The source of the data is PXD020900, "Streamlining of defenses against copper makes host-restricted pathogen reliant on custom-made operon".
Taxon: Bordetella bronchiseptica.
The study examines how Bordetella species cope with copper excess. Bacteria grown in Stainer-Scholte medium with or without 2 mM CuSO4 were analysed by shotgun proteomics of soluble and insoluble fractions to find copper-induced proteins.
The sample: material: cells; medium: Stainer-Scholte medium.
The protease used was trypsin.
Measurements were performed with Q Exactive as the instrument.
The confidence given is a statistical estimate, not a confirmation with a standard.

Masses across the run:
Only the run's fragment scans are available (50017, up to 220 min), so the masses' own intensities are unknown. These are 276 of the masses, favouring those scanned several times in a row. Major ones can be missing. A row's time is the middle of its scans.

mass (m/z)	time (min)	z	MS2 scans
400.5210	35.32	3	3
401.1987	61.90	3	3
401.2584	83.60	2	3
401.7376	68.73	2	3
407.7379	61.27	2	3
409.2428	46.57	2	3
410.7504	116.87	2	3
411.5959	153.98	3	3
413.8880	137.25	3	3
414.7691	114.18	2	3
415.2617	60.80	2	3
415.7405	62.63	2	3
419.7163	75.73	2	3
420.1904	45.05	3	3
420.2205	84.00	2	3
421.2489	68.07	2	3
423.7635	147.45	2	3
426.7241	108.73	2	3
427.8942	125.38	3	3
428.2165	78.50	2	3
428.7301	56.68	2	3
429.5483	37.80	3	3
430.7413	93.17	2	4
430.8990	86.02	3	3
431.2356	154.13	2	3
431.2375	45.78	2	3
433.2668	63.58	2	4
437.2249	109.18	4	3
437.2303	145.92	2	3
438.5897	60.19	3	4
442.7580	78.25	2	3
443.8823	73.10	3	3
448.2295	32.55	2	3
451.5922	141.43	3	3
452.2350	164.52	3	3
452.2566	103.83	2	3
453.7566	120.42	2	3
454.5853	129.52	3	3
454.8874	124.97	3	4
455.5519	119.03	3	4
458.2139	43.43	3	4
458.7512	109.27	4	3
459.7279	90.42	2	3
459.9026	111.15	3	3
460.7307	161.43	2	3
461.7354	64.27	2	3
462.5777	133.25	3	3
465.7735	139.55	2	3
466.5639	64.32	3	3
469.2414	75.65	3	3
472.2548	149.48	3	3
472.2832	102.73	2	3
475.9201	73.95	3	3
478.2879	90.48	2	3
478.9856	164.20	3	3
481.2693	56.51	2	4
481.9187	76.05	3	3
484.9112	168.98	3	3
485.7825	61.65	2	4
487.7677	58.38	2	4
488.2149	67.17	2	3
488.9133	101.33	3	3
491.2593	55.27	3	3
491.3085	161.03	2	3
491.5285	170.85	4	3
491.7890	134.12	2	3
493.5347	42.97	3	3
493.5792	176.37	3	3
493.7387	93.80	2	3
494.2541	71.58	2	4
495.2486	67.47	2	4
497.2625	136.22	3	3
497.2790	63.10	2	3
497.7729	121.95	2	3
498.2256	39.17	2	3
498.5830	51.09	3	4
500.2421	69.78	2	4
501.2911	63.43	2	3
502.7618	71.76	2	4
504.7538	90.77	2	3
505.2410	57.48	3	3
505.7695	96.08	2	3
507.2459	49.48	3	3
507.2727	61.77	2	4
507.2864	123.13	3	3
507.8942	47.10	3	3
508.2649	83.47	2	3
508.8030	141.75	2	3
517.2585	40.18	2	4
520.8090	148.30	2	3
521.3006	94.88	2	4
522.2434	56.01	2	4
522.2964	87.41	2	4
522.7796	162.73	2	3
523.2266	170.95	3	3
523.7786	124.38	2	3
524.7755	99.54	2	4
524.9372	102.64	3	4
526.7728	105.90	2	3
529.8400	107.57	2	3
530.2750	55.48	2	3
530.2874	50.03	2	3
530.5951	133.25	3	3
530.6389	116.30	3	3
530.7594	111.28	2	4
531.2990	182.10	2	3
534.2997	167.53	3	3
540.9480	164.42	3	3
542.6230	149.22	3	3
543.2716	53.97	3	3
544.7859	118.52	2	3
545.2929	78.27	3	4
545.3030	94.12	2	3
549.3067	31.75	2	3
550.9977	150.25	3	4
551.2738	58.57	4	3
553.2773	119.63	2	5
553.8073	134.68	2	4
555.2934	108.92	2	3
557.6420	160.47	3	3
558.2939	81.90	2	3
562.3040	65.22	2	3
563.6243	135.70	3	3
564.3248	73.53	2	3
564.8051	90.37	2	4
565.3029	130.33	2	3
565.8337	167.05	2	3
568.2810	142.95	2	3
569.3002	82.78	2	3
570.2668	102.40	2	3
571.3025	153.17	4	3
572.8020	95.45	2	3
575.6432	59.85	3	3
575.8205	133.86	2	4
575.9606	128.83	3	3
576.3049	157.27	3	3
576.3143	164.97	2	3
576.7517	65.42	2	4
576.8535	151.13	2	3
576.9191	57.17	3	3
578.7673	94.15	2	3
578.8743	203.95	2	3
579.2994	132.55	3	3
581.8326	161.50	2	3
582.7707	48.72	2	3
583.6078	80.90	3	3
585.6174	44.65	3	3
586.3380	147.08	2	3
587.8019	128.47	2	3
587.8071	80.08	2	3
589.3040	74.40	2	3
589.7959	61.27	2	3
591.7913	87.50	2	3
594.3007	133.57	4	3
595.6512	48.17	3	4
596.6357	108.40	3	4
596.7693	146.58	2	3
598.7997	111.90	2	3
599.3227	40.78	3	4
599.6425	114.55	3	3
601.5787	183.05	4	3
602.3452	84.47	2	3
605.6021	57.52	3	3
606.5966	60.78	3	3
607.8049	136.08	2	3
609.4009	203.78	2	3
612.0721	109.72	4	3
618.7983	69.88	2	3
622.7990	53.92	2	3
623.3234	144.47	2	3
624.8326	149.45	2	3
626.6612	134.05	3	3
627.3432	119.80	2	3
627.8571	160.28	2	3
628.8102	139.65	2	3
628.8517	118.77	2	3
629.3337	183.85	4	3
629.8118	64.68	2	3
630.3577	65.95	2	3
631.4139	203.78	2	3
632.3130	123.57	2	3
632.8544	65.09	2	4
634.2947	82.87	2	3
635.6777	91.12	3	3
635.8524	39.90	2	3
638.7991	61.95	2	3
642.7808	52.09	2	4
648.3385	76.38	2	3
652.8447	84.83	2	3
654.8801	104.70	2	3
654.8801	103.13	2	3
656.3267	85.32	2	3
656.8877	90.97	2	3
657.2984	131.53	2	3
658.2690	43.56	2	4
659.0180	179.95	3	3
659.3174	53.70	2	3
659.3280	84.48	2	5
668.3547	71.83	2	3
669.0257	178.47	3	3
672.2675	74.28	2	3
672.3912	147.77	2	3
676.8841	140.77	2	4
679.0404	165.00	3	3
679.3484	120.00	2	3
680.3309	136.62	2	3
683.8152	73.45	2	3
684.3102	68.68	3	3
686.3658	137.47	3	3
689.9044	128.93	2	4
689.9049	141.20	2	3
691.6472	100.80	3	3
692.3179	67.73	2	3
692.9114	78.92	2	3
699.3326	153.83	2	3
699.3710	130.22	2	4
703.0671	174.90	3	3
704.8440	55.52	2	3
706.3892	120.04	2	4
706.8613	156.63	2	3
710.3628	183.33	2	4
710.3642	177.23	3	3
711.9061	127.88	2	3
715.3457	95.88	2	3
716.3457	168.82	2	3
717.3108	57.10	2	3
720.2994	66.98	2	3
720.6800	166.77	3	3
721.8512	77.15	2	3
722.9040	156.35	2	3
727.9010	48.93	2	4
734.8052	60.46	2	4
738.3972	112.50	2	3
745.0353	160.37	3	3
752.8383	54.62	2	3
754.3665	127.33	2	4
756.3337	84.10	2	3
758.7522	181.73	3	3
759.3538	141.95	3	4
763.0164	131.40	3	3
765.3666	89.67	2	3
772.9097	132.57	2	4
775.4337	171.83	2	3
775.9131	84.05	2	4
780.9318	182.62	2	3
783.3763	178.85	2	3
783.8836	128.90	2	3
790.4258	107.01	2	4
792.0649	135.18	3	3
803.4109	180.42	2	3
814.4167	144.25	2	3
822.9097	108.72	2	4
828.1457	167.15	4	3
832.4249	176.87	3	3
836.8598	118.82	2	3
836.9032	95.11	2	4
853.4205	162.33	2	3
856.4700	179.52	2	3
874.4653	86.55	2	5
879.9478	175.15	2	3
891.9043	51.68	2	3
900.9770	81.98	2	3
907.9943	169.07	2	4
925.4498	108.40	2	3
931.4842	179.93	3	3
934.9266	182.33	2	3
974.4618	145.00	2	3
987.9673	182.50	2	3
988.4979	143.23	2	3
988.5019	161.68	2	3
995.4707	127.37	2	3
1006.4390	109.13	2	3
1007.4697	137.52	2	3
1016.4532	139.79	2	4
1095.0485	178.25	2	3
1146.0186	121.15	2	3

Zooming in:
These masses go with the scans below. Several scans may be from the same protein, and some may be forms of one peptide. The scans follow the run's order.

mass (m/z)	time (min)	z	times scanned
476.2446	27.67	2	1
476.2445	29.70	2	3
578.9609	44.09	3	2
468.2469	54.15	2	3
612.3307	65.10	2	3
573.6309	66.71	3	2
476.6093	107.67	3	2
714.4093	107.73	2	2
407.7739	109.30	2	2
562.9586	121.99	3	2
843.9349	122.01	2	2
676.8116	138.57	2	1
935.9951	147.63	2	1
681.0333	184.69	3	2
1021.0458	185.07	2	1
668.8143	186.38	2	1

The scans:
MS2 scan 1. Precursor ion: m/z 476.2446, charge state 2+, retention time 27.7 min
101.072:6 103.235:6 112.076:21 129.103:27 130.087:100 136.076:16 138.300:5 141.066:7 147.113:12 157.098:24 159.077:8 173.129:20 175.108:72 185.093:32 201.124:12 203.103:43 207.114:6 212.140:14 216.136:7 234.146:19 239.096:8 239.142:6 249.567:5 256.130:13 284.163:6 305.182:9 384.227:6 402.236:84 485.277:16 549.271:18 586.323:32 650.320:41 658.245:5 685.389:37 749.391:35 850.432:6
Fragment assignments:
| m/z | ion |
|---|---|
| 147.113 | y1+ |
| 234.146 | y2+ |
| 305.182 | y3+ |
| 402.236 | y4+ |
| 549.271 | y5+ |
| 650.320 | y6+ |
| 749.391 | y7+ |
| 850.432 | y8+ |
| 203.103 | b2+ |
| 129.103 | y1-H2O+ |
| 130.087 | y1-NH3+ |
| 216.136 | y2-H2O+ |
| 384.227 | y4-H2O+ |
| 485.277 | y5-CH4SO+ |
| 586.323 | y6-CH4SO+ |
| 685.389 | y7-CH4SO+ |
| 185.093 | b2-H2O+ |
| 284.163 | b3-H2O+ |
| 175.108 | a2+ |
| 141.066 | internal-AS-H2O |
| 159.077 | internal-AS |
| 173.129 | internal-TV-CO |
| 201.124 | internal-TV |
| 256.130 | internal-PAS |
Interpretation: TTVTM[+15.9949]PASK (near certain)

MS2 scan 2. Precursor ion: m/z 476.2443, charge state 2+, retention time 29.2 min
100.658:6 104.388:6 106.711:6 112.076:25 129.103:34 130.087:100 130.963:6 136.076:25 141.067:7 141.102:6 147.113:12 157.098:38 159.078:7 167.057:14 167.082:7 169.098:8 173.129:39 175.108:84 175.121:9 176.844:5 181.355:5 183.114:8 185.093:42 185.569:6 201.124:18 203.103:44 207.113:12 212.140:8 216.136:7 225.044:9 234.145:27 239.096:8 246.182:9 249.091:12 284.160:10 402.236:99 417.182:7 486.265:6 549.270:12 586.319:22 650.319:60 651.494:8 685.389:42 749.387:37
Same precursor as scan 1, but 2 min later. Recurring here: that scan's b2+, y1+, y2+, y4+, y5+, y6+ and y7+.
Fragment assignments:
| m/z | ion |
|---|---|
| 147.113 | y1+ |
| 234.145 | y2+ |
| 402.236 | y4+ |
| 549.270 | y5+ |
| 650.319 | y6+ |
| 749.387 | y7+ |
| 203.103 | b2+ |
| 129.103 | y1-H2O+ |
| 130.087 | y1-NH3+ |
| 216.136 | y2-H2O+ |
| 586.319 | y6-CH4SO+ |
| 685.389 | y7-CH4SO+ |
| 185.093 | b2-H2O+ |
| 284.160 | b3-H2O+ |
| 175.108 | a2+ |
| 141.067 | internal-AS-H2O |
| 141.102 | internal-PA-CO |
| 159.078 | internal-AS |
| 169.098 | internal-PA |
| 173.129 | internal-TV-CO |
| 183.114 | internal-TV-H2O |
| 201.124 | internal-TV |
| 249.091 | internal-TM[+15.9949] |
| 417.182 | internal-TM[+15.9949]PA |
Interpretation: TTVTM[+15.9949]PASK (near certain)

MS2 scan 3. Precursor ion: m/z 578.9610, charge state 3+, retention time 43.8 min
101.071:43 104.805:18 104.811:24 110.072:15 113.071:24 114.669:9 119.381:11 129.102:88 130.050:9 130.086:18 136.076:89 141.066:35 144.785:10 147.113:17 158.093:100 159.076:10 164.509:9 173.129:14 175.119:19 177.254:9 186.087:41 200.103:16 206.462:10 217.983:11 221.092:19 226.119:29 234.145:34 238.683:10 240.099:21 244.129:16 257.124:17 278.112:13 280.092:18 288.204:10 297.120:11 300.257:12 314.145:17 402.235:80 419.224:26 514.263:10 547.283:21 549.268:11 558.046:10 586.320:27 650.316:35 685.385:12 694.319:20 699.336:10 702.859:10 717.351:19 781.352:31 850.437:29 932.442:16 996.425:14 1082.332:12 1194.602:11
Against scan 1, this peptide measures about 783.39 Da heavier. Recurring here: scan 1's y1+, y2+, y4+, y5+, y6+ and y8+.
Fragment assignments:
| m/z | ion |
|---|---|
| 147.113 | y1+ |
| 234.145 | y2+ |
| 402.235 | y4+ |
| 549.268 | y5+ |
| 650.316 | y6+ |
| 850.437 | y8+ |
| 1194.602 | y11+ |
| 186.087 | b2+ |
| 314.145 | b3+ |
| 129.102 | y1-H2O+ |
| 130.086 | y1-NH3+ |
| 586.320 | y6-CH4SO+ |
| 685.385 | y7-CH4SO+ |
| 702.859 | y13-NH3++ |
| 297.120 | b3-NH3+ |
| 158.093 | a2+ |
| 101.071 | Q immonium |
Interpretation: NAQQVDKTTVTM[+15.9949]PASK (near certain)

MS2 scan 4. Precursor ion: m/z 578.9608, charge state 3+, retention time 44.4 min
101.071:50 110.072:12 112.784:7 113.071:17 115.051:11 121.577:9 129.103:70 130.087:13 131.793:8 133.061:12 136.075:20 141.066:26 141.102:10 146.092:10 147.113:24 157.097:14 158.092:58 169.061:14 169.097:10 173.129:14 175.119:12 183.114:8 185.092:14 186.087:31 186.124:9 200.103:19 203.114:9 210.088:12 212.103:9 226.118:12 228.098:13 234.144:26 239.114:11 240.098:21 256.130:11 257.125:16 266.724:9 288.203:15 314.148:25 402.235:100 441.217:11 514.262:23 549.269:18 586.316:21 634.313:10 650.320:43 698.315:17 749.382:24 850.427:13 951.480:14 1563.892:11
Same precursor as scan 3. The peaks in common include that scan's b2+, b3+, y1+, y2+, y4+, y5+, y6+ and y8+.
Fragment assignments:
| m/z | ion |
|---|---|
| 147.113 | y1+ |
| 234.144 | y2+ |
| 402.235 | y4+ |
| 549.269 | y5+ |
| 650.320 | y6+ |
| 749.382 | y7+ |
| 850.427 | y8+ |
| 951.480 | y9+ |
| 186.087 | b2+ |
| 314.148 | b3+ |
| 129.103 | y1-H2O+ |
| 130.087 | y1-NH3+ |
| 586.316 | y6-CH4SO+ |
| 169.061 | b2-NH3+ |
| 158.092 | a2+ |
| 141.102 | internal-PA-CO |
| 169.097 | internal-PA |
| 200.103 | internal-AQ |
| 256.130 | internal-PAS |
| 257.125 | internal-QQ |
| 101.071 | Q immonium |
Interpretation: NAQQVDKTTVTM[+15.9949]PASK (near certain)

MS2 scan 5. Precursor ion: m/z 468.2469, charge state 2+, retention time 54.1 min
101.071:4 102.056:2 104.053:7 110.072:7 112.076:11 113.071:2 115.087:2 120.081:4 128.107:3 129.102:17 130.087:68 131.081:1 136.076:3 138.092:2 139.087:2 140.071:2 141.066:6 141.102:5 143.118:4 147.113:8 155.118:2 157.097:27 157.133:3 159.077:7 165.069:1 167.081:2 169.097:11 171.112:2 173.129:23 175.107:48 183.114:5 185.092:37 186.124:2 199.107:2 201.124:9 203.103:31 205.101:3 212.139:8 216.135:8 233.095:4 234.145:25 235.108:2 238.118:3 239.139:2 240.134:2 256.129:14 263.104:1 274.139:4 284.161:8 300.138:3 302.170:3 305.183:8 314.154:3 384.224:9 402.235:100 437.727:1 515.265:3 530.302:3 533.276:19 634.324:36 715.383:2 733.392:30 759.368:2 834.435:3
Against scan 2, the neutral mass is about 15.99 Da lighter. Recurring here: scan 2's b2+, y1+, y2+ and y4+. Shifted by that mass: scan 2's y5+ to 533.276, y6+ to 634.324, y7+ to 733.392.
Fragment assignments:
| m/z | ion |
|---|---|
| 147.113 | y1+ |
| 234.145 | y2+ |
| 305.183 | y3+ |
| 402.235 | y4+ |
| 533.276 | y5+ |
| 634.324 | y6+ |
| 733.392 | y7+ |
| 834.435 | y8+ |
| 203.103 | b2+ |
| 302.170 | b3+ |
| 129.102 | y1-H2O+ |
| 130.087 | y1-NH3+ |
| 216.135 | y2-H2O+ |
| 384.224 | y4-H2O+ |
| 515.265 | y5-H2O+ |
| 715.383 | y7-H2O+ |
| 185.092 | b2-H2O+ |
| 284.161 | b3-H2O+ |
| 175.107 | a2+ |
| 131.081 | internal-AS-CO |
| 141.066 | internal-AS-H2O |
| 141.102 | internal-PA-CO |
| 159.077 | internal-AS |
| 169.097 | internal-PA |
| 173.129 | internal-TV-CO |
| 183.114 | internal-TV-H2O |
| 201.124 | internal-TV |
| 205.101 | internal-TM-CO |
| 233.095 | internal-TM |
| 238.118 | internal-PAS-H2O |
| 256.129 | internal-PAS |
| 300.138 | internal-MPA |
| 104.053 | M immonium |
Interpretation: TTVTMPASK (near certain)

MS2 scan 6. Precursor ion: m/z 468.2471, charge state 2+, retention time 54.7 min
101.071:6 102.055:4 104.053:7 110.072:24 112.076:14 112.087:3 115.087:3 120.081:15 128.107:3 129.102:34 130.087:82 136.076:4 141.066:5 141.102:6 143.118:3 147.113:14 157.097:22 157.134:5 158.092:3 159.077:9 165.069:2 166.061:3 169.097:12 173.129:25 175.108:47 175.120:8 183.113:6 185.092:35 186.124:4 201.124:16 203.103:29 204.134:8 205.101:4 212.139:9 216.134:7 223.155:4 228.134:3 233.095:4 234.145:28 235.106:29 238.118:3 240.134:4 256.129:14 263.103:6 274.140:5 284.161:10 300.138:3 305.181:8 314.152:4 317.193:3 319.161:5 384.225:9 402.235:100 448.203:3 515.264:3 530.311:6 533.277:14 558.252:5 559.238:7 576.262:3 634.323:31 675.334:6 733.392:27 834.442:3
The same precursor as scan 5. Recurring here: that scan's y1+, y2+, y3+, y4+, y5+, y6+, y7+ and y8+.
Fragment assignments:
| m/z | ion |
|---|---|
| 147.113 | y1+ |
| 234.145 | y2+ |
| 305.181 | y3+ |
| 402.235 | y4+ |
| 533.277 | y5+ |
| 634.323 | y6+ |
| 733.392 | y7+ |
| 834.442 | y8+ |
| 203.103 | b2+ |
| 129.102 | y1-H2O+ |
| 130.087 | y1-NH3+ |
| 216.134 | y2-H2O+ |
| 384.225 | y4-H2O+ |
| 515.264 | y5-H2O+ |
| 185.092 | b2-H2O+ |
| 284.161 | b3-H2O+ |
| 175.108 | a2+ |
| 141.066 | internal-AS-H2O |
| 141.102 | internal-PA-CO |
| 159.077 | internal-AS |
| 169.097 | internal-PA |
| 173.129 | internal-TV-CO |
| 183.113 | internal-TV-H2O |
| 201.124 | internal-TV |
| 205.101 | internal-TM-CO |
| 233.095 | internal-TM |
| 238.118 | internal-PAS-H2O |
| 256.129 | internal-PAS |
| 300.138 | internal-MPA |
| 104.053 | M immonium |
Interpretation: TTVTMPASK (near certain)

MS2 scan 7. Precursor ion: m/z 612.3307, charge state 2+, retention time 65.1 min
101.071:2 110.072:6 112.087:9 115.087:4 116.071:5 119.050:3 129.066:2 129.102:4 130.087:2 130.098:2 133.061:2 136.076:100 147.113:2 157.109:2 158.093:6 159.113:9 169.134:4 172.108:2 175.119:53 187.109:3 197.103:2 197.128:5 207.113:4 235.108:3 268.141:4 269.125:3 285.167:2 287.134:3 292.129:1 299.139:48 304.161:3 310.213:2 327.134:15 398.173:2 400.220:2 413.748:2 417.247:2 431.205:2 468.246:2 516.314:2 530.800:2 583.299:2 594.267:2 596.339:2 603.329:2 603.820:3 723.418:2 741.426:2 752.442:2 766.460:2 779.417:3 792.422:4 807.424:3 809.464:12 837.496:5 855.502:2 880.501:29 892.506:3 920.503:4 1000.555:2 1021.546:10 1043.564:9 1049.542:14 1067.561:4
Fragment assignments:
| m/z | ion |
|---|---|
| 175.119 | y1+ |
| 304.161 | y2+ |
| 417.247 | y3+ |
| 516.314 | y4+ |
| 413.748 | y7++ |
| 530.800 | y9++ |
| 327.134 | b2+ |
| 398.173 | b3+ |
| 807.424 | b7+ |
| 920.503 | b8+ |
| 1049.542 | b9+ |
| 157.109 | y1-H2O+ |
| 158.093 | y1-NH3+ |
| 287.134 | y2-NH3+ |
| 400.220 | y3-NH3+ |
| 596.339 | y5-NH3+ |
| 752.442 | y6-NH3+ |
| 809.464 | y7-NH3+ |
| 880.501 | y8-NH3+ |
| 1043.564 | y9-NH3+ |
| 594.267 | b5-NH3+ |
| 299.139 | a2+ |
| 779.417 | a7+ |
| 892.506 | a8+ |
| 1021.546 | a9+ |
| 603.329 | prec-H2O++ |
| 603.820 | prec-NH3++ |
| 101.071 | internal-AG-CO |
| 129.066 | internal-AG |
| 169.134 | internal-PV-CO |
| 197.128 | internal-PV |
| 207.113 | internal-YA-CO |
| 235.108 | internal-YA |
| 285.167 | internal-AGR |
| 292.129 | internal-YAG |
| 310.213 | internal-PVI |
| 112.087 | R-NH3 immonium |
| 136.076 | Y immonium |
Interpretation: YYAGRPVIER (near certain)

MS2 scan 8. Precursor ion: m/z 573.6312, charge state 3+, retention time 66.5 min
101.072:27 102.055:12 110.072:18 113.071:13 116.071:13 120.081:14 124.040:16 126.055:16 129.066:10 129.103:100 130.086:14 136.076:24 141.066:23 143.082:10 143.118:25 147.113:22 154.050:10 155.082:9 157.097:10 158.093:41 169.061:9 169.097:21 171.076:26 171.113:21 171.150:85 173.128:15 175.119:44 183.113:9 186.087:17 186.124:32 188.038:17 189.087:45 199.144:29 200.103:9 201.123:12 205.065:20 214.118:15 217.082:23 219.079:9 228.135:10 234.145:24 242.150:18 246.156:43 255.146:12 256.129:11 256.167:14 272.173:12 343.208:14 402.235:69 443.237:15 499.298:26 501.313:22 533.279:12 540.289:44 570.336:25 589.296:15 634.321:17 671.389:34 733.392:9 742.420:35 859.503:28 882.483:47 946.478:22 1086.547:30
Relative to scan 4, the neutral mass is about 15.99 Da lighter. The peaks in common include scan 4's b2+, y1+, y2+ and y4+. Shifted by that mass: that scan's y5+ to 533.279, y6+ to 634.321, y7+ to 733.392.
Fragment assignments:
| m/z | ion |
|---|---|
| 147.113 | y1+ |
| 234.145 | y2+ |
| 402.235 | y4+ |
| 533.279 | y5+ |
| 634.321 | y6+ |
| 733.392 | y7+ |
| 186.087 | b2+ |
| 129.103 | y1-H2O+ |
| 130.086 | y1-NH3+ |
| 169.061 | b2-NH3+ |
| 158.093 | a2+ |
| 101.072 | Q immonium |
Interpretation: NAQQVDKTTVTMPASK (very likely)
Further peaks fit a co-eluting peptide: VVGM[+15.9949]ATAGVAPR, charge 2, m/z 572.81; its peaks: y1+ 175.119, b2+ 199.144, b3+ 256.167, y2+ 272.173, y3+ 343.208, y5+ 499.298, y6+ 570.336, y7+ 671.389, y8+ 742.420, y10+ 946.478

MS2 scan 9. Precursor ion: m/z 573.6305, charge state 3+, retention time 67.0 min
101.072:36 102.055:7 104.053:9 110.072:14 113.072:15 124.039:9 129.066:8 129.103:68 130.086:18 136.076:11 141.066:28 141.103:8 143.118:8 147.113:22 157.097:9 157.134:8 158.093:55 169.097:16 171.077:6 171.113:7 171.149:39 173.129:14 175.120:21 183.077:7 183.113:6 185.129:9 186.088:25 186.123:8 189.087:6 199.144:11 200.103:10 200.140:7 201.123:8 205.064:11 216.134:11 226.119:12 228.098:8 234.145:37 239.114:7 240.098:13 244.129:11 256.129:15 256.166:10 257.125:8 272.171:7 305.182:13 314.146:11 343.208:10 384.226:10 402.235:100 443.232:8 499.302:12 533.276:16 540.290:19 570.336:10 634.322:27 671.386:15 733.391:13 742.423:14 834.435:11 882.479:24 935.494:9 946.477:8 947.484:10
The same precursor as scan 8. The peaks in common include that scan's b2+, y1+, y2+, y4+, y5+, y6+ and y7+.
Fragment assignments:
| m/z | ion |
|---|---|
| 147.113 | y1+ |
| 234.145 | y2+ |
| 305.182 | y3+ |
| 402.235 | y4+ |
| 533.276 | y5+ |
| 634.322 | y6+ |
| 733.391 | y7+ |
| 834.435 | y8+ |
| 935.494 | y9+ |
| 186.088 | b2+ |
| 314.146 | b3+ |
| 129.103 | y1-H2O+ |
| 130.086 | y1-NH3+ |
| 216.134 | y2-H2O+ |
| 384.226 | y4-H2O+ |
| 158.093 | a2+ |
| 256.129 | internal-PAS |
| 101.072 | Q immonium |
| 104.053 | M immonium |
Interpretation: NAQQVDKTTVTMPASK (near certain)
Further peaks fit a co-eluting peptide: VVGM[+15.9949]ATAGVAPR, charge 2, m/z 572.81; its peaks: y1+ 175.120, b2+ 199.144, b3+ 256.166, y2+ 272.171, y3+ 343.208, y5+ 499.302, y6+ 570.336, y7+ 671.386, y8+ 742.423, y10+ 946.477

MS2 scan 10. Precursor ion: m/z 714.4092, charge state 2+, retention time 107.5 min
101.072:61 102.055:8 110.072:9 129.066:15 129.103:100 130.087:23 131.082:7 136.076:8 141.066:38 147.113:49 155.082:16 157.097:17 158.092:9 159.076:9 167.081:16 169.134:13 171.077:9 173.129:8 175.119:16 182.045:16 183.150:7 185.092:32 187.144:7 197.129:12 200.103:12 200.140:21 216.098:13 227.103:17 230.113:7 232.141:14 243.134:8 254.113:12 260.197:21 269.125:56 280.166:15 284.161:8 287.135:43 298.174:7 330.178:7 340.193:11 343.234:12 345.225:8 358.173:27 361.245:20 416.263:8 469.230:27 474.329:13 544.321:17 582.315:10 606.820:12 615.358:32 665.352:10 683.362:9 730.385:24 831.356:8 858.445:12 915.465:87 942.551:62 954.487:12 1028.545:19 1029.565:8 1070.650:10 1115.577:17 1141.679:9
Fragment assignments:
| m/z | ion |
|---|---|
| 147.113 | y1+ |
| 260.197 | y2+ |
| 361.245 | y3+ |
| 474.329 | y4+ |
| 942.551 | y8+ |
| 1070.650 | y9+ |
| 1141.679 | y10+ |
| 159.076 | b2+ |
| 287.135 | b3+ |
| 358.173 | b4+ |
| 954.487 | b9+ |
| 129.103 | y1-H2O+ |
| 130.087 | y1-NH3+ |
| 343.234 | y3-H2O+ |
| 141.066 | b2-H2O+ |
| 269.125 | b3-H2O+ |
| 131.082 | a2+ |
| 330.178 | a4+ |
| 469.230 | internal-PELE |
| 582.315 | internal-PELEI |
| 683.362 | internal-PELEIT |
| 101.072 | Q immonium |
| 102.055 | E immonium |
Interpretation: GTQAKPELEITLK (near certain)

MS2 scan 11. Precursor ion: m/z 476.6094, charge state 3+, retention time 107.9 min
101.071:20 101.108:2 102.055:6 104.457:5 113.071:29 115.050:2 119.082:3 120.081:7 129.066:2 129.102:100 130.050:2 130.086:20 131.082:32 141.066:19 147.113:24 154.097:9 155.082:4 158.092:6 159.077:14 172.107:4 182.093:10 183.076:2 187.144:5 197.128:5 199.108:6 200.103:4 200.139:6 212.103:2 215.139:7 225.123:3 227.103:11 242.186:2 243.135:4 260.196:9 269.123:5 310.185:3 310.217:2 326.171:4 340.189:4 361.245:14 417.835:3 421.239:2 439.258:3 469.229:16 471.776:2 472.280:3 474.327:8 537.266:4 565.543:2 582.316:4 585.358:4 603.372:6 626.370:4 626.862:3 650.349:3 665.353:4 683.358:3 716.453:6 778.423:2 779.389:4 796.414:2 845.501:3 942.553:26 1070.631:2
The same neutral mass as scan 10, at another charge and at about the same time. Recurring here: that scan's b2+, y1+, y2+, y3+, y4+, y8+ and y9+.
Fragment assignments:
| m/z | ion |
|---|---|
| 147.113 | y1+ |
| 260.196 | y2+ |
| 361.245 | y3+ |
| 474.327 | y4+ |
| 603.372 | y5+ |
| 716.453 | y6+ |
| 845.501 | y7+ |
| 942.553 | y8+ |
| 471.776 | y8++ |
| 1070.631 | y9+ |
| 159.077 | b2+ |
| 129.102 | y1-H2O+ |
| 130.086 | y1-NH3+ |
| 242.186 | y2-H2O+ |
| 585.358 | y5-H2O+ |
| 626.370 | y11-H2O++ |
| 626.862 | y11-NH3++ |
| 141.066 | b2-H2O+ |
| 269.123 | b3-H2O+ |
| 469.229 | b9-NH3++ |
| 131.082 | a2+ |
| 172.107 | internal-QA-CO |
| 187.144 | internal-IT-CO |
| 197.128 | internal-IT-H2O |
| 199.108 | internal-PE-CO |
| 200.103 | internal-QA |
| 200.139 | internal-AK |
| 215.139 | internal-IT |
| 225.123 | internal-EL-H2O |
| 227.103 | internal-PE |
| 243.135 | internal-EL |
| 340.189 | internal-PEL |
| 582.316 | internal-PELEI |
| 683.358 | internal-PELEIT |
| 101.071 | Q immonium |
| 101.108 | K immonium |
| 102.055 | E immonium |
| 472.280 | y8++ isotope |
Interpretation: GTQAKPELEITLK (near certain)

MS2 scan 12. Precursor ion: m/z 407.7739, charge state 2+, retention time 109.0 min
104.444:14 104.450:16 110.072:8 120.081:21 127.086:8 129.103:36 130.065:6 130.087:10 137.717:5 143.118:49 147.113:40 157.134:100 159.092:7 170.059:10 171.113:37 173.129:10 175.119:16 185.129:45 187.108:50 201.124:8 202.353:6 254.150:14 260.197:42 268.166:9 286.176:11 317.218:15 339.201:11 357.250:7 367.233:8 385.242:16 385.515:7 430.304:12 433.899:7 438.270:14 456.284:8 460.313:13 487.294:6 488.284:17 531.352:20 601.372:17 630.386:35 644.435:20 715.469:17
Fragment assignments:
| m/z | ion |
|---|---|
| 147.113 | y1+ |
| 260.197 | y2+ |
| 460.313 | y4+ |
| 531.352 | y5+ |
| 644.435 | y6+ |
| 715.469 | y7+ |
| 171.113 | b2+ |
| 456.284 | b5+ |
| 129.103 | y1-H2O+ |
| 130.087 | y1-NH3+ |
| 438.270 | b5-H2O+ |
| 143.118 | a2+ |
| 268.166 | internal-IAT-H2O |
| 286.176 | internal-IAT |
Interpretation: VAIATVLK (near certain)

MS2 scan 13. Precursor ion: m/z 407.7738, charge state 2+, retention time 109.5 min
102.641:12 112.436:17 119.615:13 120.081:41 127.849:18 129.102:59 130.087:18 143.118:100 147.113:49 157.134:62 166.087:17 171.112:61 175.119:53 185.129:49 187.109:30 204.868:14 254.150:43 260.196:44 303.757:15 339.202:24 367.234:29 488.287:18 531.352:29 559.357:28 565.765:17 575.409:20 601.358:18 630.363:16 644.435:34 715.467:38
The same precursor as scan 12. Recurring here: that scan's b2+, y1+, y2+, y5+, y6+ and y7+.
Fragment assignments:
| m/z | ion |
|---|---|
| 147.113 | y1+ |
| 260.196 | y2+ |
| 531.352 | y5+ |
| 644.435 | y6+ |
| 715.467 | y7+ |
| 171.112 | b2+ |
| 129.102 | y1-H2O+ |
| 130.087 | y1-NH3+ |
| 143.118 | a2+ |
Interpretation: VAIATVLK (near certain)

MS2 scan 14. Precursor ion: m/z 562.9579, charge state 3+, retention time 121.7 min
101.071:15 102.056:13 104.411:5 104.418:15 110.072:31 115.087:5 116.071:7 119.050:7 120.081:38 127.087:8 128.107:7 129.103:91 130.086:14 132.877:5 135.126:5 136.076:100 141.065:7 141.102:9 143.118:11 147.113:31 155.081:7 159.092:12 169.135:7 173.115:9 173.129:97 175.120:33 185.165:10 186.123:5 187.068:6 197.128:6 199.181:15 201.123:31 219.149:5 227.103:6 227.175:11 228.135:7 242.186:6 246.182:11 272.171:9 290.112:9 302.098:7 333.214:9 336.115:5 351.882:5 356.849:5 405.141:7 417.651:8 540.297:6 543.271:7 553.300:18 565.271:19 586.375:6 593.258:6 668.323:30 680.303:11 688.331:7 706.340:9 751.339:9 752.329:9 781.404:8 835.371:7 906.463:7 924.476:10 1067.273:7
Fragment assignments:
| m/z | ion |
|---|---|
| 147.113 | y1+ |
| 246.182 | y2+ |
| 333.214 | y3+ |
| 553.300 | y5+ |
| 668.323 | y6+ |
| 781.404 | y7+ |
| 201.123 | b2+ |
| 906.463 | b8+ |
| 129.103 | y1-H2O+ |
| 130.086 | y1-NH3+ |
| 540.297 | b5-NH3+ |
| 173.129 | a2+ |
| 302.098 | internal-DEG |
| 102.056 | E immonium |
| 136.076 | Y immonium |
Interpretation: TVLKDEGYIDGYSVK (near certain)

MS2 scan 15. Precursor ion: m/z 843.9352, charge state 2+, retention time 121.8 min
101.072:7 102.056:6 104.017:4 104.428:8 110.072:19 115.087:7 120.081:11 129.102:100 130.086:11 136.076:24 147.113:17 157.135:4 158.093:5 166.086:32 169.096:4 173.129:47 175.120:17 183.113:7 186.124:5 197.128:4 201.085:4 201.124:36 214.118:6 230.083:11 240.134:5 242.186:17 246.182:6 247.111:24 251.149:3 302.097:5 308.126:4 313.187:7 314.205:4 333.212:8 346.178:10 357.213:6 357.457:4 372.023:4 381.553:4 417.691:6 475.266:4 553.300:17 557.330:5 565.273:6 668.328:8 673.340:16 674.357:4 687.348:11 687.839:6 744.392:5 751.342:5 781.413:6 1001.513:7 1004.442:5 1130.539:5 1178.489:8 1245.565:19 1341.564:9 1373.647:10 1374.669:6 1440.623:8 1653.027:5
Same neutral mass as scan 14, at another charge and at about the same time. The peaks in common include that scan's b2+, y1+, y2+, y3+, y5+, y6+ and y7+.
Fragment assignments:
| m/z | ion |
|---|---|
| 147.113 | y1+ |
| 246.182 | y2+ |
| 333.212 | y3+ |
| 553.300 | y5+ |
| 668.328 | y6+ |
| 781.413 | y7+ |
| 1130.539 | y10+ |
| 1245.565 | y11+ |
| 1373.647 | y12+ |
| 201.124 | b2+ |
| 314.205 | b3+ |
| 557.330 | b5+ |
| 129.102 | y1-H2O+ |
| 130.086 | y1-NH3+ |
| 183.113 | b2-H2O+ |
| 173.129 | a2+ |
| 302.097 | internal-DEG |
| 308.126 | internal-GYS |
| 357.213 | internal-LKD |
| 102.056 | E immonium |
| 136.076 | Y immonium |
Interpretation: TVLKDEGYIDGYSVK (near certain)

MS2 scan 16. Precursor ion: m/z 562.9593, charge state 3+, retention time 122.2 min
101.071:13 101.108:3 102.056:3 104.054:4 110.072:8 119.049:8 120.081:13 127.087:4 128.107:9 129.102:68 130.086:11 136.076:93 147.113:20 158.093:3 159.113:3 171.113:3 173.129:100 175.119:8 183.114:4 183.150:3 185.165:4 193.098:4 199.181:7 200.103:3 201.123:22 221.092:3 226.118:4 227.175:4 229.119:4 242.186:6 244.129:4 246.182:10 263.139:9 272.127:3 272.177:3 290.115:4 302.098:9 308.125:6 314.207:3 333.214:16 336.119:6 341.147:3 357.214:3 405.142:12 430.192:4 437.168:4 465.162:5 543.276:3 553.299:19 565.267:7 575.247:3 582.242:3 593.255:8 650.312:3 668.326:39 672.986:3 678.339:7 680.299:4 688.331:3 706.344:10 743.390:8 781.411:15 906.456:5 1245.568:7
Same neutral mass as scan 15, at another charge. The peaks in common include scan 15's b3+, y1+, y2+, y3+, y5+, y6+, y7+ and y11+.
Fragment assignments:
| m/z | ion |
|---|---|
| 147.113 | y1+ |
| 246.182 | y2+ |
| 333.214 | y3+ |
| 553.299 | y5+ |
| 668.326 | y6+ |
| 781.411 | y7+ |
| 1245.568 | y11+ |
| 201.123 | b2+ |
| 314.207 | b3+ |
| 743.390 | b7+ |
| 906.456 | b8+ |
| 129.102 | y1-H2O+ |
| 130.086 | y1-NH3+ |
| 650.312 | y6-H2O+ |
| 183.114 | b2-H2O+ |
| 173.129 | a2+ |
| 193.098 | internal-GY-CO |
| 221.092 | internal-GY |
| 229.119 | internal-ID |
| 242.186 | internal-LK |
| 244.129 | internal-KD |
| 290.115 | internal-GYS-H2O |
| 302.098 | internal-DEG |
| 308.125 | internal-GYS |
| 336.119 | internal-DGY |
| 357.214 | internal-LKD |
| 430.192 | internal-KDEG |
| 465.162 | internal-DEGY |
| 101.108 | K immonium |
| 102.056 | E immonium |
| 136.076 | Y immonium |
Interpretation: TVLKDEGYIDGYSVK (near certain)

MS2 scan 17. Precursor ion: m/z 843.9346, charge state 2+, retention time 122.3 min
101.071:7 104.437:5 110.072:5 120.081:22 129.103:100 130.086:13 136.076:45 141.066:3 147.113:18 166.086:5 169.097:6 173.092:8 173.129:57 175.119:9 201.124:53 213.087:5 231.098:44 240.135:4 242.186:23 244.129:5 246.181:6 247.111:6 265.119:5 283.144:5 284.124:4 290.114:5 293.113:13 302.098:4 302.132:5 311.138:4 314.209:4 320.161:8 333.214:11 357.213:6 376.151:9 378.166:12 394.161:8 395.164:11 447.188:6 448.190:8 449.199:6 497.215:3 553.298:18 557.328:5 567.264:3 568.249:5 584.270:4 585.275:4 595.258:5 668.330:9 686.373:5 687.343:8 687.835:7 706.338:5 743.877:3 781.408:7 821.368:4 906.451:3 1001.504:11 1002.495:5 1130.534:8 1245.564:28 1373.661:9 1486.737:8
Same precursor as scan 15. Shared peaks include that scan's y2+, y3+, y5+, y6+, y7+, y10+, y11+ and y12+.
Fragment assignments:
| m/z | ion |
|---|---|
| 147.113 | y1+ |
| 246.181 | y2+ |
| 333.214 | y3+ |
| 553.298 | y5+ |
| 668.330 | y6+ |
| 781.408 | y7+ |
| 1001.504 | y9+ |
| 1130.534 | y10+ |
| 1245.564 | y11+ |
| 1373.661 | y12+ |
| 687.343 | y12++ |
| 1486.737 | y13+ |
| 743.877 | y13++ |
| 201.124 | b2+ |
| 314.209 | b3+ |
| 557.328 | b5+ |
| 686.373 | b6+ |
| 906.451 | b8+ |
| 129.103 | y1-H2O+ |
| 130.086 | y1-NH3+ |
| 173.129 | a2+ |
| 242.186 | internal-LK |
| 244.129 | internal-KD |
| 302.098 | internal-DEG |
| 357.213 | internal-LKD |
| 136.076 | Y immonium |
Interpretation: TVLKDEGYIDGYSVK (near certain)

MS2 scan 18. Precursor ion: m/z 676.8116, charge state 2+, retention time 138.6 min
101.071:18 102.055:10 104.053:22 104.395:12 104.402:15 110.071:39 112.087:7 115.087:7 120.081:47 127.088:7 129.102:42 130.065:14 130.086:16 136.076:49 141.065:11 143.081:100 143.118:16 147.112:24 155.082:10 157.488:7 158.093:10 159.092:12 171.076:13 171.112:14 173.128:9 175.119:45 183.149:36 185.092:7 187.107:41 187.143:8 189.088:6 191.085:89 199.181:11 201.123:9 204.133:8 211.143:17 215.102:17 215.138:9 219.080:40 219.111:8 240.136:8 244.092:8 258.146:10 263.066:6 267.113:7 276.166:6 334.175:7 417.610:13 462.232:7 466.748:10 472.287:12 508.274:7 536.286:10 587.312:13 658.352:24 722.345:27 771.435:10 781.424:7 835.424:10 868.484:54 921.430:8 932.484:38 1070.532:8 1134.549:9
Fragment assignments:
| m/z | ion |
|---|---|
| 175.119 | y1+ |
| 276.166 | y2+ |
| 536.286 | y4+ |
| 722.345 | y6+ |
| 835.424 | y7+ |
| 932.484 | y8+ |
| 466.748 | y8++ |
| 1134.549 | y10+ |
| 219.080 | b2+ |
| 158.093 | y1-NH3+ |
| 472.287 | y4-CH4SO+ |
| 587.312 | y5-CH4SO+ |
| 658.352 | y6-CH4SO+ |
| 771.435 | y7-CH4SO+ |
| 868.484 | y8-CH4SO+ |
| 191.085 | a2+ |
| 104.053 | M immonium |
| 112.087 | R-NH3 immonium |
Interpretation: SMSDPIADM[+15.9949]LTR (near certain)

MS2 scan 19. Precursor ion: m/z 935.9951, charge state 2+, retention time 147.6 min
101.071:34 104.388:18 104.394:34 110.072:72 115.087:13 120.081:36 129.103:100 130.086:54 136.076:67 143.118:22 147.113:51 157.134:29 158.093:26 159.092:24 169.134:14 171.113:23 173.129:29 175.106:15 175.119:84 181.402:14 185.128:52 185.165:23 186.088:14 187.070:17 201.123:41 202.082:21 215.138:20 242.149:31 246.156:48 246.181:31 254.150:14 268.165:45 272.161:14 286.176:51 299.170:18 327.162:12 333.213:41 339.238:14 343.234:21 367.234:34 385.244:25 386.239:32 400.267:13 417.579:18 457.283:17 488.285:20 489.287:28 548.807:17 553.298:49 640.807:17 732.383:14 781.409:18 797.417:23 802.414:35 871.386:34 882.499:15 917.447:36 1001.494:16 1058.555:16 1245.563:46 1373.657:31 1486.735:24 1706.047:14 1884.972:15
Compared with scan 16, this peptide measures about 184.12 Da heavier. Recurring here: that scan's y1+, y2+, y3+, y5+, y7+ and y11+. Shifted by that mass: that scan's b2+ to 385.244 (b4+ here).
Fragment assignments:
| m/z | ion |
|---|---|
| 147.113 | y1+ |
| 246.181 | y2+ |
| 333.213 | y3+ |
| 553.298 | y5+ |
| 781.409 | y7+ |
| 1001.494 | y9+ |
| 1245.563 | y11+ |
| 1373.657 | y12+ |
| 1486.735 | y13+ |
| 185.128 | b2+ |
| 286.176 | b3+ |
| 385.244 | b4+ |
| 129.103 | y1-H2O+ |
| 130.086 | y1-NH3+ |
| 268.165 | b3-H2O+ |
| 367.234 | b4-H2O+ |
| 157.134 | a2+ |
| 254.150 | internal-ATV-H2O |
| 272.161 | internal-ATV |
| 136.076 | Y immonium |
Interpretation: IATVLKDEGYIDGYSVK (near certain)

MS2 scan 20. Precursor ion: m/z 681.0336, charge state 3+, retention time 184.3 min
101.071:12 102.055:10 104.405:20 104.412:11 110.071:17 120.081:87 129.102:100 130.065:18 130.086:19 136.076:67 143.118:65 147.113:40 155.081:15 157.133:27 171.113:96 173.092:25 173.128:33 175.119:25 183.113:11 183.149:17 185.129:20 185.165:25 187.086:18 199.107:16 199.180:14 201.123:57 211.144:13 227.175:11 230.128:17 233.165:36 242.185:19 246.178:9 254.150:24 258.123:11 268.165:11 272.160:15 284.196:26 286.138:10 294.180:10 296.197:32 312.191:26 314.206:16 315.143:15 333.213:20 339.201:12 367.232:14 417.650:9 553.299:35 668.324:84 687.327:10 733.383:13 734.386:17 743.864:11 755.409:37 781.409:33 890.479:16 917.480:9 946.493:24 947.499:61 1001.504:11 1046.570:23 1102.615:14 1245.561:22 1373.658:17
Relative to scan 19, the neutral mass is about 170.10 Da heavier. Shared peaks include scan 19's y1+, y2+, y3+, y5+, y7+, y11+ and y12+.
Fragment assignments:
| m/z | ion |
|---|---|
| 147.113 | y1+ |
| 246.178 | y2+ |
| 333.213 | y3+ |
| 553.299 | y5+ |
| 668.324 | y6+ |
| 781.409 | y7+ |
| 1245.561 | y11+ |
| 1373.658 | y12+ |
| 687.327 | y12++ |
| 171.113 | b2+ |
| 284.196 | b3+ |
| 129.102 | y1-H2O+ |
| 130.086 | y1-NH3+ |
| 143.118 | a2+ |
| 254.150 | internal-ATV-H2O |
| 272.160 | internal-ATV |
| 286.138 | internal-IDG |
| 296.197 | internal-TVL-H2O |
| 314.206 | internal-TVL |
| 102.055 | E immonium |
| 136.076 | Y immonium |
Interpretation: VAIATVLKDEGYIDGYSVK (near certain)

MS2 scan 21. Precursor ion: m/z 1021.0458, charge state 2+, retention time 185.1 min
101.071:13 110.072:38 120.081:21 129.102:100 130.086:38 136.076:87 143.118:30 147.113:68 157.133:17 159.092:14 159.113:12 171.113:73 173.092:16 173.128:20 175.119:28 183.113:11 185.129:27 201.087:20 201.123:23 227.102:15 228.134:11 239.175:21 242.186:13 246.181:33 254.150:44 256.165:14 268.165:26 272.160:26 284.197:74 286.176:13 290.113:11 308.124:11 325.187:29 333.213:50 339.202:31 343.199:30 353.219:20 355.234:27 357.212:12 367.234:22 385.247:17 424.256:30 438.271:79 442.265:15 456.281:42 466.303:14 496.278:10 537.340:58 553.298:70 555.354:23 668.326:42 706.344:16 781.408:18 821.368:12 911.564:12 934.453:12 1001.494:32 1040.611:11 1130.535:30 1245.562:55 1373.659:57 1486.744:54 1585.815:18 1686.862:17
Same neutral mass as scan 20, at another charge. Shared peaks include that scan's y1+, y2+, y3+, y5+, y6+, y7+, y11+ and y12+.
Fragment assignments:
| m/z | ion |
|---|---|
| 147.113 | y1+ |
| 246.181 | y2+ |
| 333.213 | y3+ |
| 496.278 | y4+ |
| 553.298 | y5+ |
| 668.326 | y6+ |
| 781.408 | y7+ |
| 1001.494 | y9+ |
| 1130.535 | y10+ |
| 1245.562 | y11+ |
| 1373.659 | y12+ |
| 1486.744 | y13+ |
| 1585.815 | y14+ |
| 1686.862 | y15+ |
| 171.113 | b2+ |
| 284.197 | b3+ |
| 355.234 | b4+ |
| 456.281 | b5+ |
| 555.354 | b6+ |
| 911.564 | b9+ |
| 129.102 | y1-H2O+ |
| 130.086 | y1-NH3+ |
| 438.271 | b5-H2O+ |
| 537.340 | b6-H2O+ |
| 143.118 | a2+ |
| 157.133 | internal-AI-CO |
| 173.092 | internal-AT |
| 173.128 | internal-TV-CO |
| 183.113 | internal-TV-H2O |
| 185.129 | internal-AI |
| 201.123 | internal-TV |
| 242.186 | internal-LK |
| 254.150 | internal-ATV-H2O |
| 256.165 | internal-AIA |
| 268.165 | internal-IAT-H2O |
| 272.160 | internal-ATV |
| 286.176 | internal-IAT |
| 290.113 | internal-GYS-H2O |
| 308.124 | internal-GYS |
| 357.212 | internal-LKD |
| 385.247 | internal-IATV |
| 136.076 | Y immonium |
Interpretation: VAIATVLKDEGYIDGYSVK (near certain)

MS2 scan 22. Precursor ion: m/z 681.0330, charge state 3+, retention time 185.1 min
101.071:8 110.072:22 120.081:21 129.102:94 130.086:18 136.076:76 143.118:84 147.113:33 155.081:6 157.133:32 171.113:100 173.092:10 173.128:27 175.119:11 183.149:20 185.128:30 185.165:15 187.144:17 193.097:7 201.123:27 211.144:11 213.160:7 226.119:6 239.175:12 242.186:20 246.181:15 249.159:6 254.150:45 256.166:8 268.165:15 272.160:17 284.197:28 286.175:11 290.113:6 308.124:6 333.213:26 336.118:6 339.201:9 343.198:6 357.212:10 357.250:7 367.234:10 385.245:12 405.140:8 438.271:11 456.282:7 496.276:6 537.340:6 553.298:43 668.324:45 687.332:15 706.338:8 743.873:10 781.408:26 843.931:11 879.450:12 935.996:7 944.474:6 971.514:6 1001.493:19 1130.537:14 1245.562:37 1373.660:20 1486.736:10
Same neutral mass as scan 21, at another charge and at about the same time. Recurring here: scan 21's y5+, y6+, y7+, y9+, y10+, y11+, y12+ and y13+.
Fragment assignments:
| m/z | ion |
|---|---|
| 147.113 | y1+ |
| 246.181 | y2+ |
| 333.213 | y3+ |
| 496.276 | y4+ |
| 553.298 | y5+ |
| 668.324 | y6+ |
| 781.408 | y7+ |
| 944.474 | y8+ |
| 1001.493 | y9+ |
| 1130.537 | y10+ |
| 1245.562 | y11+ |
| 1373.660 | y12+ |
| 687.332 | y12++ |
| 1486.736 | y13+ |
| 743.873 | y13++ |
| 843.931 | y15++ |
| 879.450 | y16++ |
| 935.996 | y17++ |
| 971.514 | y18++ |
| 171.113 | b2+ |
| 284.197 | b3+ |
| 456.282 | b5+ |
| 129.102 | y1-H2O+ |
| 130.086 | y1-NH3+ |
| 438.271 | b5-H2O+ |
| 537.340 | b6-H2O+ |
| 143.118 | a2+ |
| 155.081 | internal-AT-H2O |
| 157.133 | internal-AI-CO |
| 173.092 | internal-AT |
| 173.128 | internal-TV-CO |
| 185.128 | internal-AI |
| 185.165 | internal-VL-CO |
| 201.123 | internal-TV |
| 213.160 | internal-VL |
| 242.186 | internal-LK |
| 254.150 | internal-ATV-H2O |
| 256.166 | internal-AIA |
| 268.165 | internal-IAT-H2O |
| 272.160 | internal-ATV |
| 286.175 | internal-IAT |
| 290.113 | internal-GYS-H2O |
| 308.124 | internal-GYS |
| 336.118 | internal-DGY |
| 357.212 | internal-LKD |
| 385.245 | internal-IATV |
| 136.076 | Y immonium |
Interpretation: VAIATVLKDEGYIDGYSVK (near certain)

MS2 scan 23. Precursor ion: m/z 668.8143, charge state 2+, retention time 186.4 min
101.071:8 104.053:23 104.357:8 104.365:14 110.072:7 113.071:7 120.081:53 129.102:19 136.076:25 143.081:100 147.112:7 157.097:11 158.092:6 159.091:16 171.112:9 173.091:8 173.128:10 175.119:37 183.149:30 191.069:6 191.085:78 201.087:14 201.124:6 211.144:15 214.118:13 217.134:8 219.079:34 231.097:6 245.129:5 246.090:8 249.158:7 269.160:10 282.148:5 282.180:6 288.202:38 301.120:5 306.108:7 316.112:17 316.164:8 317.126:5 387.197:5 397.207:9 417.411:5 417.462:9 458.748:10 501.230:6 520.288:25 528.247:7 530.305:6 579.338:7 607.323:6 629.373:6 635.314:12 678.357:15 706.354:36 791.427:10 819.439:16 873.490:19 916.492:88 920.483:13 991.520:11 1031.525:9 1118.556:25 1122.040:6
Compared with scan 18, this peptide measures about 15.99 Da lighter. The peaks in common include that scan's b2+ and y1+. Shifted by that mass, divided by the ion's charge: that scan's y4+ to 520.288, y6+ to 706.354, y7+ to 819.439, y8+ to 916.492, y8++ to 458.748.
Fragment assignments:
| m/z | ion |
|---|---|
| 175.119 | y1+ |
| 520.288 | y4+ |
| 635.314 | y5+ |
| 706.354 | y6+ |
| 819.439 | y7+ |
| 916.492 | y8+ |
| 458.748 | y8++ |
| 1031.525 | y9+ |
| 1118.556 | y10+ |
| 219.079 | b2+ |
| 306.108 | b3+ |
| 158.092 | y1-NH3+ |
| 191.085 | a2+ |
| 282.180 | internal-PIA |
| 397.207 | internal-DPIA |
| 528.247 | internal-PIADM |
| 104.053 | M immonium |
Interpretation: SMSDPIADMLTR (near certain)
Further peaks fit a co-eluting peptide: AEDFPFVLGQGR, charge 2, m/z 668.34; its peaks: b2+ 201.087, b3+ 316.112, y5+ 530.305, y6+ 629.373, y8+ 873.490

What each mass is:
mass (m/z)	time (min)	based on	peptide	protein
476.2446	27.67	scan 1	TTVTM[+15.9949]PASK	rpsH
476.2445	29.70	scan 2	TTVTM[+15.9949]PASK	rpsH
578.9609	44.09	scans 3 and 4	NAQQVDKTTVTM[+15.9949]PASK	rpsH
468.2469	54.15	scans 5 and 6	TTVTMPASK	rpsH
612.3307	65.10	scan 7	YYAGRPVIER	rpsH
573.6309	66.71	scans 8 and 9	NAQQVDKTTVTMPASK	rpsH
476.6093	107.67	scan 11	GTQAKPELEITLK	rpsH
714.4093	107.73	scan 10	GTQAKPELEITLK	rpsH
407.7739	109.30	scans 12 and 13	VAIATVLK	rpsH
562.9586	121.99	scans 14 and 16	TVLKDEGYIDGYSVK	rpsH
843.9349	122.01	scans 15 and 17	TVLKDEGYIDGYSVK	rpsH
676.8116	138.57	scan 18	SMSDPIADM[+15.9949]LTR	rpsH
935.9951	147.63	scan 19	IATVLKDEGYIDGYSVK	rpsH
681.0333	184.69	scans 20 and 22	VAIATVLKDEGYIDGYSVK	rpsH
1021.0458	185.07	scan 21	VAIATVLKDEGYIDGYSVK	rpsH
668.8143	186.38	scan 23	SMSDPIADMLTR	rpsH

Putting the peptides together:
- Scans 1, 2, 3, 4, 5, 6, 7, 8, 9, 10, 11, 12, 13, 14, 15, 16, 17, 18, 19, 20, 21, 22 and 23: 9 peptides of Small ribosomal subunit protein uS8 (rpsH, Q7WRA9). These scans cover residues 2-13, 16-31 and 34-75 of its 131 residues.